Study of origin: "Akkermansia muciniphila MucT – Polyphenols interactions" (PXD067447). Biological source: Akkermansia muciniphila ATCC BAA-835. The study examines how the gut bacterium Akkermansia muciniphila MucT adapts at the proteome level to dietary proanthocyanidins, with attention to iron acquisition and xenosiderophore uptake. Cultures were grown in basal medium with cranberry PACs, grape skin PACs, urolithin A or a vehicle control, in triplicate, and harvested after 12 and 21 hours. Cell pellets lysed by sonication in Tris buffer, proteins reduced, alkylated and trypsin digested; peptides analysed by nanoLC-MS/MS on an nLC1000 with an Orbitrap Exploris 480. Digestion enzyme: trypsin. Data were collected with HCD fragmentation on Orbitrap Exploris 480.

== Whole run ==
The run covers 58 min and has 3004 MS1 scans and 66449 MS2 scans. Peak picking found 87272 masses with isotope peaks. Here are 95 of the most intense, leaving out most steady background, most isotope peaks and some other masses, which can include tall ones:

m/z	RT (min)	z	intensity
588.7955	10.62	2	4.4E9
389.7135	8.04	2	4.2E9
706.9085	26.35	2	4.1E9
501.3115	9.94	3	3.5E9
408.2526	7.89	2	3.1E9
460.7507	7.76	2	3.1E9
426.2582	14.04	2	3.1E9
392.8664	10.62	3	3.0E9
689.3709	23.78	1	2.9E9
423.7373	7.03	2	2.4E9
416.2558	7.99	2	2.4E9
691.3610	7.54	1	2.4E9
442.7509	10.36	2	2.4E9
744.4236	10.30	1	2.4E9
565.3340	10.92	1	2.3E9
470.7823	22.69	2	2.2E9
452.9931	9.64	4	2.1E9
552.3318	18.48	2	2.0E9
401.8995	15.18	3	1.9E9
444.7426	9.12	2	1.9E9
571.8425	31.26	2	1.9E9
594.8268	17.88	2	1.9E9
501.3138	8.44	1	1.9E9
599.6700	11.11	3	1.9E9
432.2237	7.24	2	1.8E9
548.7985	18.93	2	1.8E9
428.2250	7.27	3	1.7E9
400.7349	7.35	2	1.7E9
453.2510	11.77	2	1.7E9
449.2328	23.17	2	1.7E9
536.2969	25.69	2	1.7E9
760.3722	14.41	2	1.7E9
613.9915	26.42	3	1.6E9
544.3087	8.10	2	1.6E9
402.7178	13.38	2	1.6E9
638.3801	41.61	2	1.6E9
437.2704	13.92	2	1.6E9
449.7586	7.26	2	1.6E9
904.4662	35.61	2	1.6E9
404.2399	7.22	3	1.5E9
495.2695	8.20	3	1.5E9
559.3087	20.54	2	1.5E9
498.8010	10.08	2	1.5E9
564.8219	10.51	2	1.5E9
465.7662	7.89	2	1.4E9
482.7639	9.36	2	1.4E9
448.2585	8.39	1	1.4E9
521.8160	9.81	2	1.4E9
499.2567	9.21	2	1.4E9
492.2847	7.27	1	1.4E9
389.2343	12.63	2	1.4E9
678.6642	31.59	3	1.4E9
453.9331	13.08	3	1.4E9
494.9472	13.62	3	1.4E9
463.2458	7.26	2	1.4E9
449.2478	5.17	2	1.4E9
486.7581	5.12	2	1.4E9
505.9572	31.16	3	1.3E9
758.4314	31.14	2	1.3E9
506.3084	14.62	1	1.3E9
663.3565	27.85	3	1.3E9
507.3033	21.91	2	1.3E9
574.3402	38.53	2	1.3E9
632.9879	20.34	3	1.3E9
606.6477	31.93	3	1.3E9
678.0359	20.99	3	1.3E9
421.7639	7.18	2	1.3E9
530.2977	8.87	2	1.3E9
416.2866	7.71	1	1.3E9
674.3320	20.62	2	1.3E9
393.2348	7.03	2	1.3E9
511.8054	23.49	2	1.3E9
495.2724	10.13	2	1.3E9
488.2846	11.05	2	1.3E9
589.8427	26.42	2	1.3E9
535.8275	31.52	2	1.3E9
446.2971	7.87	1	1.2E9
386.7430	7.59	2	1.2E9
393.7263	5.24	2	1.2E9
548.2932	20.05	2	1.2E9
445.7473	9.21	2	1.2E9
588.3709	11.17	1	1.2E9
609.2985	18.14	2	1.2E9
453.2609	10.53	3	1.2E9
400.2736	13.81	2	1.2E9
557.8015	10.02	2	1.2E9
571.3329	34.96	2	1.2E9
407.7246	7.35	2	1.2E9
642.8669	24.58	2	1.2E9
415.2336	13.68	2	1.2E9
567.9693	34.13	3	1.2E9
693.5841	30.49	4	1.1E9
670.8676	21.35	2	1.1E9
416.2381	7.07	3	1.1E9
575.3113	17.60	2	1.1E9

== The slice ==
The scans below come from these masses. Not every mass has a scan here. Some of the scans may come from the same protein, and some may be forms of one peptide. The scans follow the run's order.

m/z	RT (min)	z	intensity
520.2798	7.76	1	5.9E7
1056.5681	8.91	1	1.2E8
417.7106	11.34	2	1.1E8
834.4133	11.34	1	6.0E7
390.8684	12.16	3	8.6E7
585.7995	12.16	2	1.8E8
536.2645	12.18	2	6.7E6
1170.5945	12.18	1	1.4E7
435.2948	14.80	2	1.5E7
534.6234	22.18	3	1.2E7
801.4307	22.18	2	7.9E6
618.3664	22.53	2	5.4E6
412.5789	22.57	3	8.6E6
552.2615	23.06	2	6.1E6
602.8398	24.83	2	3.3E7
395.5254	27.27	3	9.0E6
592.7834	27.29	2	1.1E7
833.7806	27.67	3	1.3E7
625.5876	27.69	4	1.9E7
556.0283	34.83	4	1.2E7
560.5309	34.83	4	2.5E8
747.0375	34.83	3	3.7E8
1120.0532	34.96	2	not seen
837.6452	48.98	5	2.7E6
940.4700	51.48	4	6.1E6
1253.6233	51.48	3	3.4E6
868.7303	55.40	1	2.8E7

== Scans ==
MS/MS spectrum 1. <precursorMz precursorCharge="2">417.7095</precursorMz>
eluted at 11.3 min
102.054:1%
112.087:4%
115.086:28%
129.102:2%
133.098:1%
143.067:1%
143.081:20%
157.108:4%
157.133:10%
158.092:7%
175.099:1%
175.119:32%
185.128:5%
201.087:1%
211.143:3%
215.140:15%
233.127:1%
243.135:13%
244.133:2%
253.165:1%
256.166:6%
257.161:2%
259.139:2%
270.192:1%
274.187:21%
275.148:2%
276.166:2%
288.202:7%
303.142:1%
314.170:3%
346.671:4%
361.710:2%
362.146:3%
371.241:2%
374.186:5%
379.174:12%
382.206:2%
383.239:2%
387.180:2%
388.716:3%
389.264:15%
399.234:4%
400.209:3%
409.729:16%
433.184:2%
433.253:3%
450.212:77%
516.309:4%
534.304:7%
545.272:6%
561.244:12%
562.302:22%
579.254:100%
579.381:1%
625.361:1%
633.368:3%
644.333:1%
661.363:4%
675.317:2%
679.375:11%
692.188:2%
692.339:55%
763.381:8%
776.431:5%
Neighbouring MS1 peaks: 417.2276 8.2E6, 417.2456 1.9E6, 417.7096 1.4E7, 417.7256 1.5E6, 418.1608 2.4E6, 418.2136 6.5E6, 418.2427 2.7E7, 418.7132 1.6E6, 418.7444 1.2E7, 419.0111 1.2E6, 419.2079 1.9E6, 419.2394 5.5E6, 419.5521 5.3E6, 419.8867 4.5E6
Fragment ions:
175.12: y1
276.17: y2
379.17: y3
450.21: y4
579.25: y5
692.34: y6
346.67: y6 2+
763.38: y7
143.08: b2
256.17: b3
157.11: y1-H2O
158.09: y1-NH3
259.14: y2-NH3
362.15: y3-NH3
433.18: y4-NH3
561.24: y5-H2O
675.32: y6-NH3
115.09: a2
157.13: internal AL-CO
185.13: internal AL
201.09: internal EA
215.14: internal LE-CO
243.14: internal LE
314.17: internal ALE
102.05: immonium E
112.09: immonium R-NH3
Ranking:
1) AALEACTR: high, 99%

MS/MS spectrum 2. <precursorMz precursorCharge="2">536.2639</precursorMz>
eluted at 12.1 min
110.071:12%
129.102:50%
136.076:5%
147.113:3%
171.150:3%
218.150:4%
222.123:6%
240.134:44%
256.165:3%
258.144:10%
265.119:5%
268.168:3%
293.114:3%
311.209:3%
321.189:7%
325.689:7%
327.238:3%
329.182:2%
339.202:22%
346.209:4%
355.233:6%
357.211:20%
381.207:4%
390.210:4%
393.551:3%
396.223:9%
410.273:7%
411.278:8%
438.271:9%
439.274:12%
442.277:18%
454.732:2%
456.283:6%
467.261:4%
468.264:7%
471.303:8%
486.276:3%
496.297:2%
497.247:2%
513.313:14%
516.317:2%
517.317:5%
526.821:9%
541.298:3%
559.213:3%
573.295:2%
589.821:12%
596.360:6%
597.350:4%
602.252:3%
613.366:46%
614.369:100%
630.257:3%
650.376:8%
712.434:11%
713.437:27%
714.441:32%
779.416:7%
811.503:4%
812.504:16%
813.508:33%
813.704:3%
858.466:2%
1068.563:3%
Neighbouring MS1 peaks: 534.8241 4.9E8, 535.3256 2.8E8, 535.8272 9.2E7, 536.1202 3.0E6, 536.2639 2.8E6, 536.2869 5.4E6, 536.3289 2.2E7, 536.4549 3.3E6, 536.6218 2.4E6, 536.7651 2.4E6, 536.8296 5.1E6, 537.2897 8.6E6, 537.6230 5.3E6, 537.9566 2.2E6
Fragment ions:
442.28: y4
513.31: y5
650.38: y6
325.69: y6 2+
779.42: y7
390.21: y7 2+
454.73: y8 2+
293.11: b2
559.21: b4
630.26: b5
381.21: y7-H2O 2+
265.12: a2
602.25: a5
110.07: immonium H
136.08: immonium Y
Ranking:
1) YEEHAPLGR: medium, 75%

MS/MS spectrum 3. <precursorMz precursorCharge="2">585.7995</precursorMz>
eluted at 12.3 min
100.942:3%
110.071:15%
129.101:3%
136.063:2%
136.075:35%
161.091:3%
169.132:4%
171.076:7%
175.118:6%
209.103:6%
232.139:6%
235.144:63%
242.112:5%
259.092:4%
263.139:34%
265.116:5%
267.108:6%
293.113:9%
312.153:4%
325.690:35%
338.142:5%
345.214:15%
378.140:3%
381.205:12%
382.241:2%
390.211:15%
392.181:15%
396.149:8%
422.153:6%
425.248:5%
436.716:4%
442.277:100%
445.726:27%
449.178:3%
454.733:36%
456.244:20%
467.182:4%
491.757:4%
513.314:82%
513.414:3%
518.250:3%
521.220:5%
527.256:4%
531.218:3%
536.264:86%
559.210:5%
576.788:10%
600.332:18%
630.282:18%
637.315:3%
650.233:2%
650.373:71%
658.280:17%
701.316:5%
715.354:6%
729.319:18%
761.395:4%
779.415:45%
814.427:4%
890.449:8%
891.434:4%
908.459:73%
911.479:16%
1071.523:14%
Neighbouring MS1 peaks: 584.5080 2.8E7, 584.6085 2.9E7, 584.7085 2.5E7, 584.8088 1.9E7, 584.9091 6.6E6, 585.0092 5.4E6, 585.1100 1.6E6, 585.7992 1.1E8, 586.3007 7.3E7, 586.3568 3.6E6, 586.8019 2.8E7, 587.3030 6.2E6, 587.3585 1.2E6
Fragment ions:
175.12: y1
232.14: y2
442.28: y4
513.31: y5
650.37: y6
325.69: y6 2+
779.42: y7
390.21: y7 2+
908.46: y8
454.73: y8 2+
1071.52: y9
536.26: y9 2+
263.14: b2
392.18: b3
521.22: b4
658.28: b5
729.32: b6
425.25: y4-NH3
381.21: y7-H2O 2+
890.45: y8-H2O
891.43: y8-NH3
445.73: y8-H2O 2+
527.26: y9-H2O 2+
235.14: a2
576.79: prec-H2O 2+
209.10: internal HA
259.09: internal EE
265.12: internal YE-CO
267.11: internal EH
293.11: internal YE
378.14: internal EEH-H2O
396.15: internal EEH
422.15: internal YEE
559.21: internal YEEH
110.07: immonium H
136.08: immonium Y
Ranking:
1) VYEEHAPLGR: high, 99%
Apparently also in the isolation window: TSAPVDPEVQK [z=2] - b5 456.24, y5 600.33, y7 814.43, y8 911.48

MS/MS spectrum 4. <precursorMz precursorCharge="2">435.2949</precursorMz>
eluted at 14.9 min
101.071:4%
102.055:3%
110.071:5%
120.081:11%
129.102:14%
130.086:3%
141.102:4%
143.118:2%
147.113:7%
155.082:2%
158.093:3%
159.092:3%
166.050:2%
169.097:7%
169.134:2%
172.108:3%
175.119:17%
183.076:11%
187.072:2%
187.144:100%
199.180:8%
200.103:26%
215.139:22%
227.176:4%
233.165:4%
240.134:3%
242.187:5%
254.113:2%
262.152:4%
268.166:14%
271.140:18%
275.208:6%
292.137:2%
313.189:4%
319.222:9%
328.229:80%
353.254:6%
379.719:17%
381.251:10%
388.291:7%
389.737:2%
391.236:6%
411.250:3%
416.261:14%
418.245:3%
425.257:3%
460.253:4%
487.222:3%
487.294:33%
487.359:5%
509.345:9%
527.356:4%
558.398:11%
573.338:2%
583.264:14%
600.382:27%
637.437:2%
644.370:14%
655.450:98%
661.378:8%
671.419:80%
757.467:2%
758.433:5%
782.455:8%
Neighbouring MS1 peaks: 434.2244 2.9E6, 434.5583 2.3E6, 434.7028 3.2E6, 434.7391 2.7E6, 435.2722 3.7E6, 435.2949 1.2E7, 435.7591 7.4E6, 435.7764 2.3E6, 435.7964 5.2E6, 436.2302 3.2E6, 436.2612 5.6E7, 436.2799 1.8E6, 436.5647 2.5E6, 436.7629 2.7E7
Fragment ions:
147.11: y1
275.21: y2
388.29: y3
487.36: y4
558.40: y5
655.45: y6
328.23: y6 2+
215.14: b2
129.10: y1-H2O
130.09: y1-NH3
187.14: a2
141.10: internal PA-CO
169.10: internal PA
242.19: internal LK
268.17: internal PAV
381.25: internal LPAV
509.35: internal PAVLK
Ranking:
1) TLPAVLKK: high, 99%

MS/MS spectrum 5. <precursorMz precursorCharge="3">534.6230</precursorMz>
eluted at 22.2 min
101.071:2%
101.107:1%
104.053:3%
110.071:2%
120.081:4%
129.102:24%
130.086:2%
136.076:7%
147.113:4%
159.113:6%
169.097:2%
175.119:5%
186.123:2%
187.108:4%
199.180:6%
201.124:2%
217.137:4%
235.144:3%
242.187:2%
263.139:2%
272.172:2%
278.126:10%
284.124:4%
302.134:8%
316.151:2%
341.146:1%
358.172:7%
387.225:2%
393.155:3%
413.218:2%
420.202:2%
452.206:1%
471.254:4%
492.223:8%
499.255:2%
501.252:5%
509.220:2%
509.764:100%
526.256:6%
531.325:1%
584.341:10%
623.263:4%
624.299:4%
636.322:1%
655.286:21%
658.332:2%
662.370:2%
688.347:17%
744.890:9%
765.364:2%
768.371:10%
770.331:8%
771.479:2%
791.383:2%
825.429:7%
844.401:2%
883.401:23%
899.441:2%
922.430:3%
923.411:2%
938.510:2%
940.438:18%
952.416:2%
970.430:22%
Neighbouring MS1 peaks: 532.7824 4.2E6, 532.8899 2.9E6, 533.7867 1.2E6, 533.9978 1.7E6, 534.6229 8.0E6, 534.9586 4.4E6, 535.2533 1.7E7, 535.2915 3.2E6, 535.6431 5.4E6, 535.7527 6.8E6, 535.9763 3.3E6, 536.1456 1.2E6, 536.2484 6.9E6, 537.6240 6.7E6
Fragment ions:
175.12: y1
636.32: y4
765.36: y5
509.76: y7 2+
624.30: y9 2+
688.35: y10 2+
744.89: y11 2+
584.34: b5
501.25: y7-NH3 2+
199.18: a2
358.17: internal KND
471.25: internal LKND
658.33: internal PREQF
101.07: immonium Q
101.11: immonium K
120.08: immonium F
Ranking:
1) ILKNDPREQFWR: high, 99%
Apparently also in the isolation window: VSDLYVDCR [z=2] - b2 187.11, y2 278.13, b3 302.13, y3 393.16, y4 492.22, y5 655.29, y6 768.37, y7 883.40, y8 970.43

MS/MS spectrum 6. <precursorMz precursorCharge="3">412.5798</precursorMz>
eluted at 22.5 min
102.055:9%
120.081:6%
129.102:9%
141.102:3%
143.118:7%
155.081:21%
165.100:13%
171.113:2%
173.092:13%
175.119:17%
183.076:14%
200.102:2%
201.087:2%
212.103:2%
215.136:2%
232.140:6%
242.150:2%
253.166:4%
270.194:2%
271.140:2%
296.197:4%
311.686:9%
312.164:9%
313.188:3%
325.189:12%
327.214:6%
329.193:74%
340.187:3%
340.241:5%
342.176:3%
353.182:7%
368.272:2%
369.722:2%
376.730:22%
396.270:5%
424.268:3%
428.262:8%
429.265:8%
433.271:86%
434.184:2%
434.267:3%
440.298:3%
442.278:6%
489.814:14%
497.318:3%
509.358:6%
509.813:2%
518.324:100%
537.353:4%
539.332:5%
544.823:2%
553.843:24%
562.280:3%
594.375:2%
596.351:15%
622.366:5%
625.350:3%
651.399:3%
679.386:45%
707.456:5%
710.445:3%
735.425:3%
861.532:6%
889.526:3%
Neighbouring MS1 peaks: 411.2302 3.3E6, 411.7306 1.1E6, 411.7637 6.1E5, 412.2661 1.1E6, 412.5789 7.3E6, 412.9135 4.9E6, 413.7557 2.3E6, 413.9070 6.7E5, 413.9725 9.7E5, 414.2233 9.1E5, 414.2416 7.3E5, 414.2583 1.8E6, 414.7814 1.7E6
Fragment ions:
175.12: y1
232.14: y2
329.19: y3
165.10: y3 2+
442.28: y4
539.33: y5
596.35: y6
376.73: y7 2+
433.27: y8 2+
489.81: y9 2+
518.32: y10 2+
553.84: y11 2+
201.09: b2
312.16: y3-NH3
424.27: y4-H2O
735.43: y7-NH3
509.81: y10-NH3 2+
183.08: b2-H2O
353.18: b4-H2O
622.37: b6-H2O
311.69: b6-H2O 2+
679.39: b7-H2O
889.53: b9-H2O
102.06: a1
173.09: a2
143.12: internal GL-CO
155.08: internal GP
171.11: internal GL
242.15: internal AGL
270.19: internal LR
327.21: internal LRG
440.30: internal GLLR
Ranking:
1) EAGLLRGPLPGR: high, 99%

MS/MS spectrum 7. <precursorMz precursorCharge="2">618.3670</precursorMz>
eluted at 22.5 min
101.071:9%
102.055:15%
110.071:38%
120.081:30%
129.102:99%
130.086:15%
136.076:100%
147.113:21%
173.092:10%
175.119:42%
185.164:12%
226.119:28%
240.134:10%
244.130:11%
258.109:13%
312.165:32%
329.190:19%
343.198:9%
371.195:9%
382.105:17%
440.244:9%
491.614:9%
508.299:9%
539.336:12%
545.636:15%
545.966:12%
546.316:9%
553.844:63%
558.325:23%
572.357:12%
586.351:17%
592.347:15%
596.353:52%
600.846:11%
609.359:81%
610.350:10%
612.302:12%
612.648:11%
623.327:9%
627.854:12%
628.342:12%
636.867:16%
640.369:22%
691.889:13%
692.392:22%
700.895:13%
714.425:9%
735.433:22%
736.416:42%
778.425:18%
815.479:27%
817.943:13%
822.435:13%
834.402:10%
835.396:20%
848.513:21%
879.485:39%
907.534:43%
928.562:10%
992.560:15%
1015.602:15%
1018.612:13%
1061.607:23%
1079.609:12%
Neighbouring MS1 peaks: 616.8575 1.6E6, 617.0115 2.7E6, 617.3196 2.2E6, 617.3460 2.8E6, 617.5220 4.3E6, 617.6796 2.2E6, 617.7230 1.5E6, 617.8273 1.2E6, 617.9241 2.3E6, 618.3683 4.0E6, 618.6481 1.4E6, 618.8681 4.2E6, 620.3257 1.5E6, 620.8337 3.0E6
Same neutral mass as scan 6, in a different charge state and at about the same time. The peaks in common include that scan's y1, y3, y5, y6 and y11 2+.
Fragment ions:
175.12: y1
329.19: y3
539.34: y5
596.35: y6
553.84: y11 2+
258.11: b3
371.20: b4
640.37: b6
907.53: b9
1061.61: b11
312.17: y3-NH3
735.43: y7-NH3
848.51: y8-NH3
1018.61: y10-NH3
102.06: a1
173.09: a2
343.20: a4
609.36: prec-H2O 2+
Ranking:
1) EAGLLRGPLPGR: high, 99%

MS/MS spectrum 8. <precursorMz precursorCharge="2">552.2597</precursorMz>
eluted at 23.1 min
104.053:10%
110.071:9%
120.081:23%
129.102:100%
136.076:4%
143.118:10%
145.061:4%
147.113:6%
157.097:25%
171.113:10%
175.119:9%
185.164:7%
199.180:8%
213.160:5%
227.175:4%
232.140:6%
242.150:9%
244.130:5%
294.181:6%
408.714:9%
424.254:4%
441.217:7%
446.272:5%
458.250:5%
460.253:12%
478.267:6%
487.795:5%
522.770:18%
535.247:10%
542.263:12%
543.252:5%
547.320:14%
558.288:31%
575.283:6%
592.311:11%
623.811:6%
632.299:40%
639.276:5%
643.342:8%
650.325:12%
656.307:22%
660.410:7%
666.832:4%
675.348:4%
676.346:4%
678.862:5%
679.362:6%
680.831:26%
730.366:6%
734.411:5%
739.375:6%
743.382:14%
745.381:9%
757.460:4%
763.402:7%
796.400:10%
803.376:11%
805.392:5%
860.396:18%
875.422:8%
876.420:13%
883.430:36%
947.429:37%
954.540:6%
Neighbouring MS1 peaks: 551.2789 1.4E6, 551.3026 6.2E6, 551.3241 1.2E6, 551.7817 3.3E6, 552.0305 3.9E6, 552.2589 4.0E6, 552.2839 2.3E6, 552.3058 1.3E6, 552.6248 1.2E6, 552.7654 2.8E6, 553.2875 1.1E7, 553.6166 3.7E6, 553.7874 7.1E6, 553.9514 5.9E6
Fragment ions:
147.11: y1
294.18: y2
441.22: y3
542.26: y4
656.31: y5
803.38: y6
860.40: y7
947.43: y8
157.10: b2
244.13: b3
478.27: y4-CH4SO
592.31: y5-CH4SO
639.28: y5-NH3
739.38: y6-CH4SO
796.40: y7-CH4SO
883.43: y8-CH4SO
129.10: a2
104.05: immonium M
120.08: immonium F
Ranking:
1) GVSGFNTM[Oxidation]FK: fairly high, 90%
Apparently also in the isolation window: HRVNATHVEAMNVIGDVEGR [z=4] - y1 175.12, y2 232.14, y4 460.25, y6 632.30, b6 679.36, y7 745.38

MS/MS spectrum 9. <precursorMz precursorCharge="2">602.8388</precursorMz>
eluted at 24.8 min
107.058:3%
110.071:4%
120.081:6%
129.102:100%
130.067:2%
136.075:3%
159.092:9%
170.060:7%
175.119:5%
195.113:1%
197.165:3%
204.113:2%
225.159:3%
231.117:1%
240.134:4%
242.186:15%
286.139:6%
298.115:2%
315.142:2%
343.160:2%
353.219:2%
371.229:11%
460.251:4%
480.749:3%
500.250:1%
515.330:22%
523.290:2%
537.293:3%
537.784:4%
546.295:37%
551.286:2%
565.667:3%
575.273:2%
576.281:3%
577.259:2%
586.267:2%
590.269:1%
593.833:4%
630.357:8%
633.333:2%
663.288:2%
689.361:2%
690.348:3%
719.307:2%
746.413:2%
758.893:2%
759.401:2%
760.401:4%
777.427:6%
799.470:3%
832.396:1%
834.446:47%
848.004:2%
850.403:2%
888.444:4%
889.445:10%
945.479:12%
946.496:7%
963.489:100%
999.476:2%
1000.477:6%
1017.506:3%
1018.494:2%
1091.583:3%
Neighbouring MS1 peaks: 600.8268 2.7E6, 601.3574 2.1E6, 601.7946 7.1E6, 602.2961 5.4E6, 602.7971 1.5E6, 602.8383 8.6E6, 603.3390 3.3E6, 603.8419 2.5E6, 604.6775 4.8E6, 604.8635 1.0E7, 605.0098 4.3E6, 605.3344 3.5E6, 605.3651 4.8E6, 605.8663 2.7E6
Fragment ions:
515.33: y4
630.36: y5
777.43: y6
834.45: y7
963.49: y8
1091.58: y9
546.30: y9 2+
242.19: b2
371.23: b3
690.35: b6
480.75: b8 2+
537.29: b9 2+
760.40: y6-NH3
945.48: y8-H2O
537.78: y9-NH3 2+
225.16: b2-NH3
353.22: b3-H2O
593.83: prec-H2O 2+
120.08: immonium F
Ranking:
1) LKEGFDNRLL: high, 99%

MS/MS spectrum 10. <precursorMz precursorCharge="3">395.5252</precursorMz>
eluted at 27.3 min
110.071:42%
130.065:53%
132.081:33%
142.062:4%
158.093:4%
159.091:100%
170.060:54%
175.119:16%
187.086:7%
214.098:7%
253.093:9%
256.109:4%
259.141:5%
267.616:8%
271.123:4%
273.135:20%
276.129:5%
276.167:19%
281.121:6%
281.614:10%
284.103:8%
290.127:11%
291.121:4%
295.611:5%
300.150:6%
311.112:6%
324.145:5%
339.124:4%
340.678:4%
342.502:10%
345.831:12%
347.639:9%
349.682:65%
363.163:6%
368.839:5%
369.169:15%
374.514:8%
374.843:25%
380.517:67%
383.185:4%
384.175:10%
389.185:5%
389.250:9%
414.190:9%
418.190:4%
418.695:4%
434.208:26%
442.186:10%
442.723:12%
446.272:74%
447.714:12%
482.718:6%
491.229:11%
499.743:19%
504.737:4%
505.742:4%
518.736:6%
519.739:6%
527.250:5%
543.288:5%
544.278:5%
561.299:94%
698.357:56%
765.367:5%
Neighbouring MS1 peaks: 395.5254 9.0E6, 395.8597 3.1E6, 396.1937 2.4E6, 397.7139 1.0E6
Fragment ions:
175.12: y1
276.17: y2
389.25: y3
446.27: y4
561.30: y5
698.36: y6
349.68: y6 2+
442.72: y7 2+
499.74: y8 2+
158.09: y1-NH3
259.14: y2-NH3
543.29: y5-H2O
544.28: y5-NH3
340.68: y6-H2O 2+
434.21: y7-NH3 2+
491.23: y8-NH3 2+
284.10: b2-NH3
273.14: a2
253.09: internal HD
324.15: internal WH
110.07: immonium H
159.09: immonium W
Ranking:
1) WNWHDGLTR: high, 99%

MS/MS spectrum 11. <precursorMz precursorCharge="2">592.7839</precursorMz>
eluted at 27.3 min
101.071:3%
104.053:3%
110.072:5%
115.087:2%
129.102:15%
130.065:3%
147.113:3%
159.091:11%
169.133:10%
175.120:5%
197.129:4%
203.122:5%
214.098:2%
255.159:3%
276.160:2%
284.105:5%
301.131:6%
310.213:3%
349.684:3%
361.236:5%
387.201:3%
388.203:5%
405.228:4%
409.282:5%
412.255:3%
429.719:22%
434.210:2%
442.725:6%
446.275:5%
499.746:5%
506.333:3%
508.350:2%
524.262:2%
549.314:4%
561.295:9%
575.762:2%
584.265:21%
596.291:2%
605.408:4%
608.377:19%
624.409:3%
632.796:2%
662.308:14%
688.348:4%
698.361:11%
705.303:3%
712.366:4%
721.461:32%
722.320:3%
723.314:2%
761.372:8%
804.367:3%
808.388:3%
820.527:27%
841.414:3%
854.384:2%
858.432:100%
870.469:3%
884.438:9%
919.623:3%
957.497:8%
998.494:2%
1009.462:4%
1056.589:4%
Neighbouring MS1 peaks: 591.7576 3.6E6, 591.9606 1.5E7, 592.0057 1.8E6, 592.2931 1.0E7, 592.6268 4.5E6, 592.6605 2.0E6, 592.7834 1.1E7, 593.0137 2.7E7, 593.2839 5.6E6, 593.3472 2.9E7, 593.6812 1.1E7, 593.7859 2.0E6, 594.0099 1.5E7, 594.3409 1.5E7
The same neutral mass as scan 10, in a different charge state and at about the same time. Recurring here: that scan's y1, y4, y6, y6 2+, y7 2+ and y8 2+.
Fragment ions:
175.12: y1
446.28: y4
698.36: y6
349.68: y6 2+
884.44: y7
442.73: y7 2+
499.75: y8 2+
301.13: b2
434.21: y7-NH3 2+
284.11: b2-NH3
110.07: immonium H
159.09: immonium W
Ranking:
1) WNWHDGLTR: high, 99%
Apparently also in the isolation window: KSPVPVLVVPVTREEQ [z=3] - b4 412.26, b6 608.38, b7 721.46, b8 820.53, y7 858.43, y8 957.50

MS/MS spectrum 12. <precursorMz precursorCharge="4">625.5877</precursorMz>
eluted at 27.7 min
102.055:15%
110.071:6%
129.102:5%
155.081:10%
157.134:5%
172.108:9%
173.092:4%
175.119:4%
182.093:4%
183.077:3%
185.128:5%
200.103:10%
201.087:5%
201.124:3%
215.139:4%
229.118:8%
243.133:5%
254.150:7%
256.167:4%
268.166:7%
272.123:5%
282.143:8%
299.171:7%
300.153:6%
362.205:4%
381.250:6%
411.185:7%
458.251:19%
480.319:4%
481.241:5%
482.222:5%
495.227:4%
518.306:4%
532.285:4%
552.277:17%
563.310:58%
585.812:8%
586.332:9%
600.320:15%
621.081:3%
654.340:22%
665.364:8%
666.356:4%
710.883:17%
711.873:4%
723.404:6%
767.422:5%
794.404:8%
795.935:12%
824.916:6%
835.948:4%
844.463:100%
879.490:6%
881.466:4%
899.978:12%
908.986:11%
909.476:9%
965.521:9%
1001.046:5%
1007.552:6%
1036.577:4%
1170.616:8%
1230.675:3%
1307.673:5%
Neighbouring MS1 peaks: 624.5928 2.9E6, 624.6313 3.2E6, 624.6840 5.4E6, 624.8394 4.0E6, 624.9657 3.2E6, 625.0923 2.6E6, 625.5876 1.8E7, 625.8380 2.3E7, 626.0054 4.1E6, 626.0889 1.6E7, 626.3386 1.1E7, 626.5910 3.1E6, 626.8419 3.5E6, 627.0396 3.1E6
Fragment ions:
175.12: y1
458.25: y3
723.40: y5
362.21: y5 2+
879.49: y7
1007.55: y8
1170.62: y9
585.81: y9 2+
1307.67: y10
654.34: y10 2+
710.88: y11 2+
767.42: y12 2+
795.94: y13 2+
844.46: y14 2+
563.31: y14 3+
908.99: y15 2+
965.52: y16 2+
1001.05: y17 2+
200.10: b2
299.17: b3
665.36: b13 2+
835.95: y14-NH3 2+
899.98: y15-H2O 2+
182.09: b2-H2O
183.08: b2-NH3
282.14: b3-NH3
411.19: b4-NH3
481.24: b5-H2O
482.22: b5-NH3
552.28: b6-H2O
794.40: b8-H2O
172.11: a2
621.08: prec-H2O 4+
155.08: internal PG
157.13: internal AL-CO
173.09: internal EA-CO
185.13: internal AL
201.09: internal EA
201.12: internal VE-CO
215.14: internal LE-CO
229.12: internal VE
243.13: internal LE
256.17: internal AAL
268.17: internal PGI
272.12: internal EAA
300.15: internal AVE
381.25: internal PGIL
518.31: internal PGILH
102.06: immonium E
110.07: immonium H
Ranking:
1) QAVEAALEPGILHYQGVHKPWR: high, 99%

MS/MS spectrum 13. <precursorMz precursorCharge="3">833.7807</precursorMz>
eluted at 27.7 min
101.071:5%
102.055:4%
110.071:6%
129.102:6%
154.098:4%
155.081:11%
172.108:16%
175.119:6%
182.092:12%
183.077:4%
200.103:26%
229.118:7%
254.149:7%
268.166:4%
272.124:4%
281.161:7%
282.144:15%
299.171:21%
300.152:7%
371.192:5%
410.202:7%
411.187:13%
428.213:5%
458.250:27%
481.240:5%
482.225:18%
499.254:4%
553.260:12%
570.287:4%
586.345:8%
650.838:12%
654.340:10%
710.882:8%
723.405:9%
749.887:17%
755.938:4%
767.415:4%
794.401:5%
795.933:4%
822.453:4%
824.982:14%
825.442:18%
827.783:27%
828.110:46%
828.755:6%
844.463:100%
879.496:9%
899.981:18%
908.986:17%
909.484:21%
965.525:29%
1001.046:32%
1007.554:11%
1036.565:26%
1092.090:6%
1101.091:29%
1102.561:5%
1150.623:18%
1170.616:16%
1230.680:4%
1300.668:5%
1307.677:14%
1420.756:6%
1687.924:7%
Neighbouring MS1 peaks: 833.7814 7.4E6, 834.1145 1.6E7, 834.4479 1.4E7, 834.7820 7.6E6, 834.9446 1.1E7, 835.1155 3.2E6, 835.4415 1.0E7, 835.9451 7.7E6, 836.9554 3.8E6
The same neutral mass as scan 12, at another charge and at about the same time. Shared peaks include scan 12's y10, y10 2+, y11 2+, y13 2+, y14 2+, y15 2+, y16 2+ and y17 2+.
Fragment ions:
175.12: y1
458.25: y3
586.35: y4
723.41: y5
879.50: y7
1007.55: y8
1170.62: y9
1307.68: y10
654.34: y10 2+
1420.76: y11
710.88: y11 2+
795.93: y13 2+
1687.92: y14
844.46: y14 2+
908.99: y15 2+
965.53: y16 2+
1001.05: y17 2+
1036.57: y18 2+
1101.09: y19 2+
1150.62: y20 2+
767.42: y20 3+
200.10: b2
299.17: b3
428.21: b4
499.25: b5
570.29: b6
899.98: y15-H2O 2+
182.09: b2-H2O
183.08: b2-NH3
281.16: b3-H2O
282.14: b3-NH3
410.20: b4-H2O
411.19: b4-NH3
481.24: b5-H2O
482.23: b5-NH3
553.26: b6-NH3
794.40: b8-H2O
101.07: a1
172.11: a2
827.78: prec-H2O 3+
828.11: prec-NH3 3+
155.08: internal PG
229.12: internal VE
268.17: internal PGI
272.12: internal EAA
371.19: internal AVEA
102.06: immonium E
110.07: immonium H
909.48: y15 2+ M+1
Ranking:
1) QAVEAALEPGILHYQGVHKPWR: high, 99%

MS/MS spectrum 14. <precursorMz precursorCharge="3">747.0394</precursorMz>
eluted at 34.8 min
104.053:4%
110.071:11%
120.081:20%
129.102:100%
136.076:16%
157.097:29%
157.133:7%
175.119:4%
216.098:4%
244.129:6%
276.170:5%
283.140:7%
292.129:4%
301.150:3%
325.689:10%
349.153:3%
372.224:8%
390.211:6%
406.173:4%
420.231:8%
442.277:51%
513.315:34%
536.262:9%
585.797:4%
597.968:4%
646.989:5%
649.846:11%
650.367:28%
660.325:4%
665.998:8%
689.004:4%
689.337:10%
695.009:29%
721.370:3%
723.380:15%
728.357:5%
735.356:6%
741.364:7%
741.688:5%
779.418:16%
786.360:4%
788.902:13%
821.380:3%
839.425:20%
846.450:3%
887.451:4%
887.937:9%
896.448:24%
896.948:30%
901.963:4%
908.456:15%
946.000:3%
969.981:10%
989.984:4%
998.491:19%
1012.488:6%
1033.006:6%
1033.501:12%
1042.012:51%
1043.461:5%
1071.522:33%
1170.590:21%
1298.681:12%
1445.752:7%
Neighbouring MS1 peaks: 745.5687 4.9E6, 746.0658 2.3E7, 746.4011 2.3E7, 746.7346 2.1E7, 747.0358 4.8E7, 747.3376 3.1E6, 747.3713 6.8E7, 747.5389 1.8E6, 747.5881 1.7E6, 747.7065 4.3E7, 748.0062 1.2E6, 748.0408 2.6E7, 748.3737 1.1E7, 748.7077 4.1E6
Against scan 3, this peptide measures about 1068.51 Da heavier. The peaks in common include that scan's y5, y6, y6 2+, y7, y7 2+, y8, y9 and y9 2+.
Fragment ions:
175.12: y1
442.28: y4
513.32: y5
650.37: y6
325.69: y6 2+
779.42: y7
390.21: y7 2+
908.46: y8
1071.52: y9
536.26: y9 2+
1170.59: y10
585.80: y10 2+
1298.68: y11
649.85: y11 2+
1445.75: y12
723.38: y12 2+
788.90: y13 2+
839.43: y14 2+
896.45: y15 2+
969.98: y16 2+
998.49: y17 2+
666.00: y17 3+
1042.01: y18 2+
695.01: y18 3+
157.10: b2
244.13: b3
301.15: b4
887.94: y15-NH3 2+
989.98: y17-NH3 2+
1033.50: y18-NH3 2+
283.14: b4-H2O
786.36: b14-H2O 2+
129.10: a2
741.36: prec-NH3 3+
216.10: internal NT
276.17: internal FK
292.13: internal SGF
406.17: internal SGFN
104.05: immonium M
110.07: immonium H
120.08: immonium F
136.08: immonium Y
896.95: y15 2+ M+1
Ranking:
1) GVSGFNTMFKVYEEHAPLGR: high, 99%

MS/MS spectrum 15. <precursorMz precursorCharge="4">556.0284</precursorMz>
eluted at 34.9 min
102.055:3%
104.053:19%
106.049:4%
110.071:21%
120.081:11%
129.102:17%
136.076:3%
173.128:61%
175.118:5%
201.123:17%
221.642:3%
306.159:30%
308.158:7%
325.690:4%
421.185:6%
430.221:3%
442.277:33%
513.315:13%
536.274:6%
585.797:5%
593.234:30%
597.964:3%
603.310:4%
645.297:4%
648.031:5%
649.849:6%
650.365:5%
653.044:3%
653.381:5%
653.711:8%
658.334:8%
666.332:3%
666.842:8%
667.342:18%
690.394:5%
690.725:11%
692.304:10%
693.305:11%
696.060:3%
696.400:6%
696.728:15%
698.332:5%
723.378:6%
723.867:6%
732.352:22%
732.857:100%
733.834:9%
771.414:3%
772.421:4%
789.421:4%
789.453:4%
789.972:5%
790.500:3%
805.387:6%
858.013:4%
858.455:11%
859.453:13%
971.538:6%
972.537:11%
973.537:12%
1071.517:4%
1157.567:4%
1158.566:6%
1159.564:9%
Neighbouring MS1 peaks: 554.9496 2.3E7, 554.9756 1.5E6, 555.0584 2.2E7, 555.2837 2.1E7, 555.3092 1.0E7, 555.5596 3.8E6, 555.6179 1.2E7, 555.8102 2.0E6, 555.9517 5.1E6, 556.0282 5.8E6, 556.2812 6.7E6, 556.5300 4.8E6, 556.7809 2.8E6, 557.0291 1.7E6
Fragment ions:
175.12: y1
442.28: y4
221.64: y4 2+
513.32: y5
650.37: y6
325.69: y6 2+
1071.52: y9
585.80: y10 2+
649.85: y11 2+
723.38: y12 2+
645.30: b7
129.10: a2
102.06: immonium E
104.05: immonium M
110.07: immonium H
120.08: immonium F
136.08: immonium Y
Ranking:
1) GVSGFNT[Dehydrated]MFKVYEEHAPLGR: low, 50%
2) GVS[Dehydrated]GFNTMFKVYEEHAPLGR: very low, 35%
Localization is not certain.

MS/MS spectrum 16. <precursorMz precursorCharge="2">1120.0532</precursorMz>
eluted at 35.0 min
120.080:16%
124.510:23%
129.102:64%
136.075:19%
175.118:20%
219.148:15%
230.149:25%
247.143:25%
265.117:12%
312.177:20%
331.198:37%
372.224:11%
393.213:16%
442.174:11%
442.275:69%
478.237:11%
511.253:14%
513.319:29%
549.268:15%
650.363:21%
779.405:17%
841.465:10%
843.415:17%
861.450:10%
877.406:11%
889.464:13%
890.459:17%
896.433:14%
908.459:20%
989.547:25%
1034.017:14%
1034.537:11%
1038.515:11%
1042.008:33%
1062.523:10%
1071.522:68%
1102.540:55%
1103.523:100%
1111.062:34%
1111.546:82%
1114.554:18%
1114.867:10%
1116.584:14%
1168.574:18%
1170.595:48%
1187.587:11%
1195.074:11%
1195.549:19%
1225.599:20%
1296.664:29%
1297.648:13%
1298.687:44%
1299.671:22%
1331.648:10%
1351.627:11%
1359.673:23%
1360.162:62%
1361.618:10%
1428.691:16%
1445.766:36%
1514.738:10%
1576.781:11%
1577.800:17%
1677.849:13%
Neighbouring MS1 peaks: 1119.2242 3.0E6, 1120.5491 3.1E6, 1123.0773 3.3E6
Same neutral mass as scan 14, in a different charge state and at about the same time. Shared peaks include that scan's y7, y8, y9, y10, y11, y12, y15 2+ and y18 2+.
Fragment ions:
175.12: y1
442.28: y4
513.32: y5
650.36: y6
779.41: y7
908.46: y8
1071.52: y9
1170.60: y10
1298.69: y11
1445.77: y12
1576.78: y13
1677.85: y14
896.43: y15 2+
1042.01: y18 2+
1168.57: b11
1331.65: b12
890.46: y8-H2O
129.10: a2
1111.06: prec-H2O 2+
1111.55: prec-NH3 2+
120.08: immonium F
136.08: immonium Y
Ranking:
1) GVSGFNTMFKVYEEHAPLGR: high, 99%

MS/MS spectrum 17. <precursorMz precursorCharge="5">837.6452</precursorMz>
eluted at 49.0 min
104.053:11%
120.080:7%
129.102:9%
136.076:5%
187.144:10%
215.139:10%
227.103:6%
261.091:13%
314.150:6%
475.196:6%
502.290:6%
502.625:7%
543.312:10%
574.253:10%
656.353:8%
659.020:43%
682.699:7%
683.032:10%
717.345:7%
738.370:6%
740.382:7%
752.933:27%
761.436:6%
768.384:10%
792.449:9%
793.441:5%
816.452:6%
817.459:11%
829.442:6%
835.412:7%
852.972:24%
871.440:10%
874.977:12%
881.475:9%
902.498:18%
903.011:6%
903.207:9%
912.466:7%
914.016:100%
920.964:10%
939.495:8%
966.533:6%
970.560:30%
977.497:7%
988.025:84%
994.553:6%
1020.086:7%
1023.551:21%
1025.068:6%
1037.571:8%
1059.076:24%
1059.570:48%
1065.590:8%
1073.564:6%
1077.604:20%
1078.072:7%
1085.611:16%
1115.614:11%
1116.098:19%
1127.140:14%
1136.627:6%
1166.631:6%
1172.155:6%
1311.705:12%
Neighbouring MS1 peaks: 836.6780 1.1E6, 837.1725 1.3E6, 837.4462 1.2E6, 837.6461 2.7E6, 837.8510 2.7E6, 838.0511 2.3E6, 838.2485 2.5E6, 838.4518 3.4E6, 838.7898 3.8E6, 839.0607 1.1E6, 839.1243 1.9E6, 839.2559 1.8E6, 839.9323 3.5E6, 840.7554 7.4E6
Fragment ions:
752.93: y14 2+
502.29: y14 3+
817.46: y15 2+
852.97: y16 2+
902.50: y17 2+
966.53: y18 2+
1059.57: y20 2+
1116.10: y21 2+
1166.63: y22 2+
835.41: b7
314.15: b3-H2O
104.05: immonium M
120.08: immonium F
136.08: immonium Y
502.63: y14 3+ M+1
Ranking:
1) ISMIFQDPMTSLNPYLTIGEQVAEPLVIHEGAGKKEAR with an M+1 precursor: low, 55%

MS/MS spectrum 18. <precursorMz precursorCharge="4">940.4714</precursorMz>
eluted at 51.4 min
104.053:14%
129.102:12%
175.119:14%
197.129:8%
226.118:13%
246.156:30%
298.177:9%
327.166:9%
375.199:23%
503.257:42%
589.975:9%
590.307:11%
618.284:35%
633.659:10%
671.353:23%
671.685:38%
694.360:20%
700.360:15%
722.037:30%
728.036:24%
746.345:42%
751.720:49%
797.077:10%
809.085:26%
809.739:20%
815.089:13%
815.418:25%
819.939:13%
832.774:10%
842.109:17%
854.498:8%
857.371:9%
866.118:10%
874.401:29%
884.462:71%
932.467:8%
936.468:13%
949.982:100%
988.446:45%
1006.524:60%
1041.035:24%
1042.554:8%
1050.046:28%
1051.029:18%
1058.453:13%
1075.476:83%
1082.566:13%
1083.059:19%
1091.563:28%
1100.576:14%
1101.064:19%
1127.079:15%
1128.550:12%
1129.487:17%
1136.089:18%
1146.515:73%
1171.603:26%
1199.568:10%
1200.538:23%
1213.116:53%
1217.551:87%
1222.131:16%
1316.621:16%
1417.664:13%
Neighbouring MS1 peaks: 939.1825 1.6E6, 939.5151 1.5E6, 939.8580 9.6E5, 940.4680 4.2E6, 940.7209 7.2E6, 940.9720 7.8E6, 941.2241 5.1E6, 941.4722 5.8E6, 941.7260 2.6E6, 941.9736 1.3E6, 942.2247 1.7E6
Fragment ions:
175.12: y1
246.16: y2
375.20: y3
503.26: y5
618.28: y6
746.35: y7
874.40: y8
988.45: y9
1075.48: y10
1146.52: y11
1217.55: y12
1316.62: y13
1417.66: y14
197.13: b2
298.18: b3
854.50: b8
819.94: b15 2+
884.46: b16 2+
589.98: b16 3+
949.98: b17 2+
633.66: b17 3+
1006.52: b18 2+
671.35: b18 3+
1050.05: b19 2+
700.36: b19 3+
1136.09: b21 2+
1171.60: b22 2+
1222.13: b23 2+
815.09: b23 3+
857.37: y8-NH3
1058.45: y10-NH3
1129.49: y11-NH3
1200.54: y12-NH3
1041.04: b19-H2O 2+
1091.56: b20-H2O 2+
1127.08: b21-H2O 2+
1213.12: b23-H2O 2+
104.05: immonium M
590.31: b16 3+ M+1
671.69: b18 3+ M+1
815.42: b23 3+ M+1
Ranking:
1) PVTLKLSDEEARDLAEMLSTAATVAASNQQDGAEAR: high, 99%

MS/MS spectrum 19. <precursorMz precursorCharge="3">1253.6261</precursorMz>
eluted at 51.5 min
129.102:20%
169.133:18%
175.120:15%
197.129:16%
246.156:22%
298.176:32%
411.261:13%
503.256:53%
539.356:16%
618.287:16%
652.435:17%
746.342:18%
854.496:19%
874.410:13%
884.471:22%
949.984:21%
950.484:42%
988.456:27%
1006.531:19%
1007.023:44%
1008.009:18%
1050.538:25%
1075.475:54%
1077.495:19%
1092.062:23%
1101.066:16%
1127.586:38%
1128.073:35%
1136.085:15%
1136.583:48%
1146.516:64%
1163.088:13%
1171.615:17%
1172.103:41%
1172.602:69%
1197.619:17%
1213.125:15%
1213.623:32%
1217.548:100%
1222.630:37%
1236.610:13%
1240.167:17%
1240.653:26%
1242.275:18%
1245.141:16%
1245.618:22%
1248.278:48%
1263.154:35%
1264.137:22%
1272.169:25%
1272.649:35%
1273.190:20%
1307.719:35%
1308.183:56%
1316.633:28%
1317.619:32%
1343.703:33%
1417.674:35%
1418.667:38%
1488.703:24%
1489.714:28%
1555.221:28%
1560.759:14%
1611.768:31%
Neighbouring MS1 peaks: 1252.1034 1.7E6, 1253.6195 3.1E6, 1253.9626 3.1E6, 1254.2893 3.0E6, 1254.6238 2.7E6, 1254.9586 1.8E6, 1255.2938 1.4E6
The same neutral mass as scan 18, at another charge and at about the same time. Shared peaks include that scan's y7, y8, y9, y10, y11, y12, y13 and y14.
Fragment ions:
175.12: y1
246.16: y2
503.26: y5
618.29: y6
746.34: y7
874.41: y8
988.46: y9
1075.48: y10
1146.52: y11
1217.55: y12
1316.63: y13
1417.67: y14
1488.70: y15
197.13: b2
298.18: b3
411.26: b4
539.36: b5
652.44: b6
854.50: b8
884.47: b16 2+
949.98: b17 2+
1006.53: b18 2+
1136.09: b21 2+
1171.62: b22 2+
1092.06: b20-NH3 2+
1127.59: b21-NH3 2+
1163.09: b22-NH3 2+
1213.13: b23-H2O 2+
1213.62: b23-NH3 2+
1263.15: b24-NH3 2+
169.13: a2
950.48: b17 2+ M+1
1418.67: y14 M+1
1489.71: y15 M+1
Ranking:
1) PVTLKLSDEEARDLAEMLSTAATVAASNQQDGAEAR: high, 99%

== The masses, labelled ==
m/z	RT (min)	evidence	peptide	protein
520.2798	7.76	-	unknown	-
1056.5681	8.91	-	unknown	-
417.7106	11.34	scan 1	AALEACTR	Enoyl-[acyl-carrier-protein] reductase [NADH] (B2UM18)
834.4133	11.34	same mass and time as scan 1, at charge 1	AALEACTR	Enoyl-[acyl-carrier-protein] reductase [NADH] (B2UM18)
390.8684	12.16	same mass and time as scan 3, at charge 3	VYEEHAPLGR	Enoyl-[acyl-carrier-protein] reductase [NADH] (B2UM18)
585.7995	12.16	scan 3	VYEEHAPLGR	Enoyl-[acyl-carrier-protein] reductase [NADH] (B2UM18)
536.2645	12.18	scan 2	YEEHAPLGR (uncertain)	Enoyl-[acyl-carrier-protein] reductase [NADH] (B2UM18), if the peptide is right
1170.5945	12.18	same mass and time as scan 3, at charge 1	VYEEHAPLGR	Enoyl-[acyl-carrier-protein] reductase [NADH] (B2UM18)
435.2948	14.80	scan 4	TLPAVLKK	Glycosyl transferase family 8 (B2UQ54)
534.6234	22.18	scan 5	ILKNDPREQFWR	Glycosyl transferase family 8 (B2UQ54)
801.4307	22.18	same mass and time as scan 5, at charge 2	ILKNDPREQFWR	Glycosyl transferase family 8 (B2UQ54)
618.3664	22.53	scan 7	EAGLLRGPLPGR	Glycosyl transferase family 8 (B2UQ54)
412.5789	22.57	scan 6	EAGLLRGPLPGR	Glycosyl transferase family 8 (B2UQ54)
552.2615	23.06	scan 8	GVSGFNTM[Oxidation]FK	Enoyl-[acyl-carrier-protein] reductase [NADH] (B2UM18)
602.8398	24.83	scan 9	LKEGFDNRLL	Glycosyl transferase family 8 (B2UQ54)
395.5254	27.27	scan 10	WNWHDGLTR	Glycosyl transferase family 8 (B2UQ54)
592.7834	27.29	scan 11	WNWHDGLTR	Glycosyl transferase family 8 (B2UQ54)
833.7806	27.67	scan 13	QAVEAALEPGILHYQGVHKPWR	Glycosyl transferase family 8 (B2UQ54)
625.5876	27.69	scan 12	QAVEAALEPGILHYQGVHKPWR	Glycosyl transferase family 8 (B2UQ54)
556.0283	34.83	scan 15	GVSGFNT[Dehydrated]MFKVYEEHAPLGR (site uncertain)	Enoyl-[acyl-carrier-protein] reductase [NADH] (B2UM18)
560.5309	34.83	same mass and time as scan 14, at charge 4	GVSGFNTMFKVYEEHAPLGR	Enoyl-[acyl-carrier-protein] reductase [NADH] (B2UM18)
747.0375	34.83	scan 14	GVSGFNTMFKVYEEHAPLGR	Enoyl-[acyl-carrier-protein] reductase [NADH] (B2UM18)
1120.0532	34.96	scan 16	GVSGFNTMFKVYEEHAPLGR	Enoyl-[acyl-carrier-protein] reductase [NADH] (B2UM18)
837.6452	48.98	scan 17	ISMIFQDPMTSLNPYLTIGEQVAEPLVIHEGAGKKEAR with an M+1 precursor (uncertain)	Oligopeptide/dipeptide ABC transporter, ATPase subunit (B2UMV6), if the peptide is right
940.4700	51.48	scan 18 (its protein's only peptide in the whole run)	PVTLKLSDEEARDLAEMLSTAATVAASNQQDGAEAR	Uncharacterized protein (B2ULN4) (rests on one peptide)
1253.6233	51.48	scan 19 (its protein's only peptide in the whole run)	PVTLKLSDEEARDLAEMLSTAATVAASNQQDGAEAR	Uncharacterized protein (B2ULN4) (rests on one peptide)
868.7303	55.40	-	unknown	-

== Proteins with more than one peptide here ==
- Scans 1, 3, 8, 14, 15 and 16: 4 peptides of Enoyl-[acyl-carrier-protein] reductase [NADH] (Amuc_1642, B2UM18). These scans cover residues 167-174 and 203-222 of its 260 residues. Scan 2 may belong here too.
- Scans 4, 5, 6, 7, 9, 10, 11, 12 and 13: 6 peptides of Glycosyl transferase family 8 (Amuc_0753, B2UQ54). These scans cover residues 219-227, 229-240, 246-267, 283-302 and 319-328 of its 328 residues.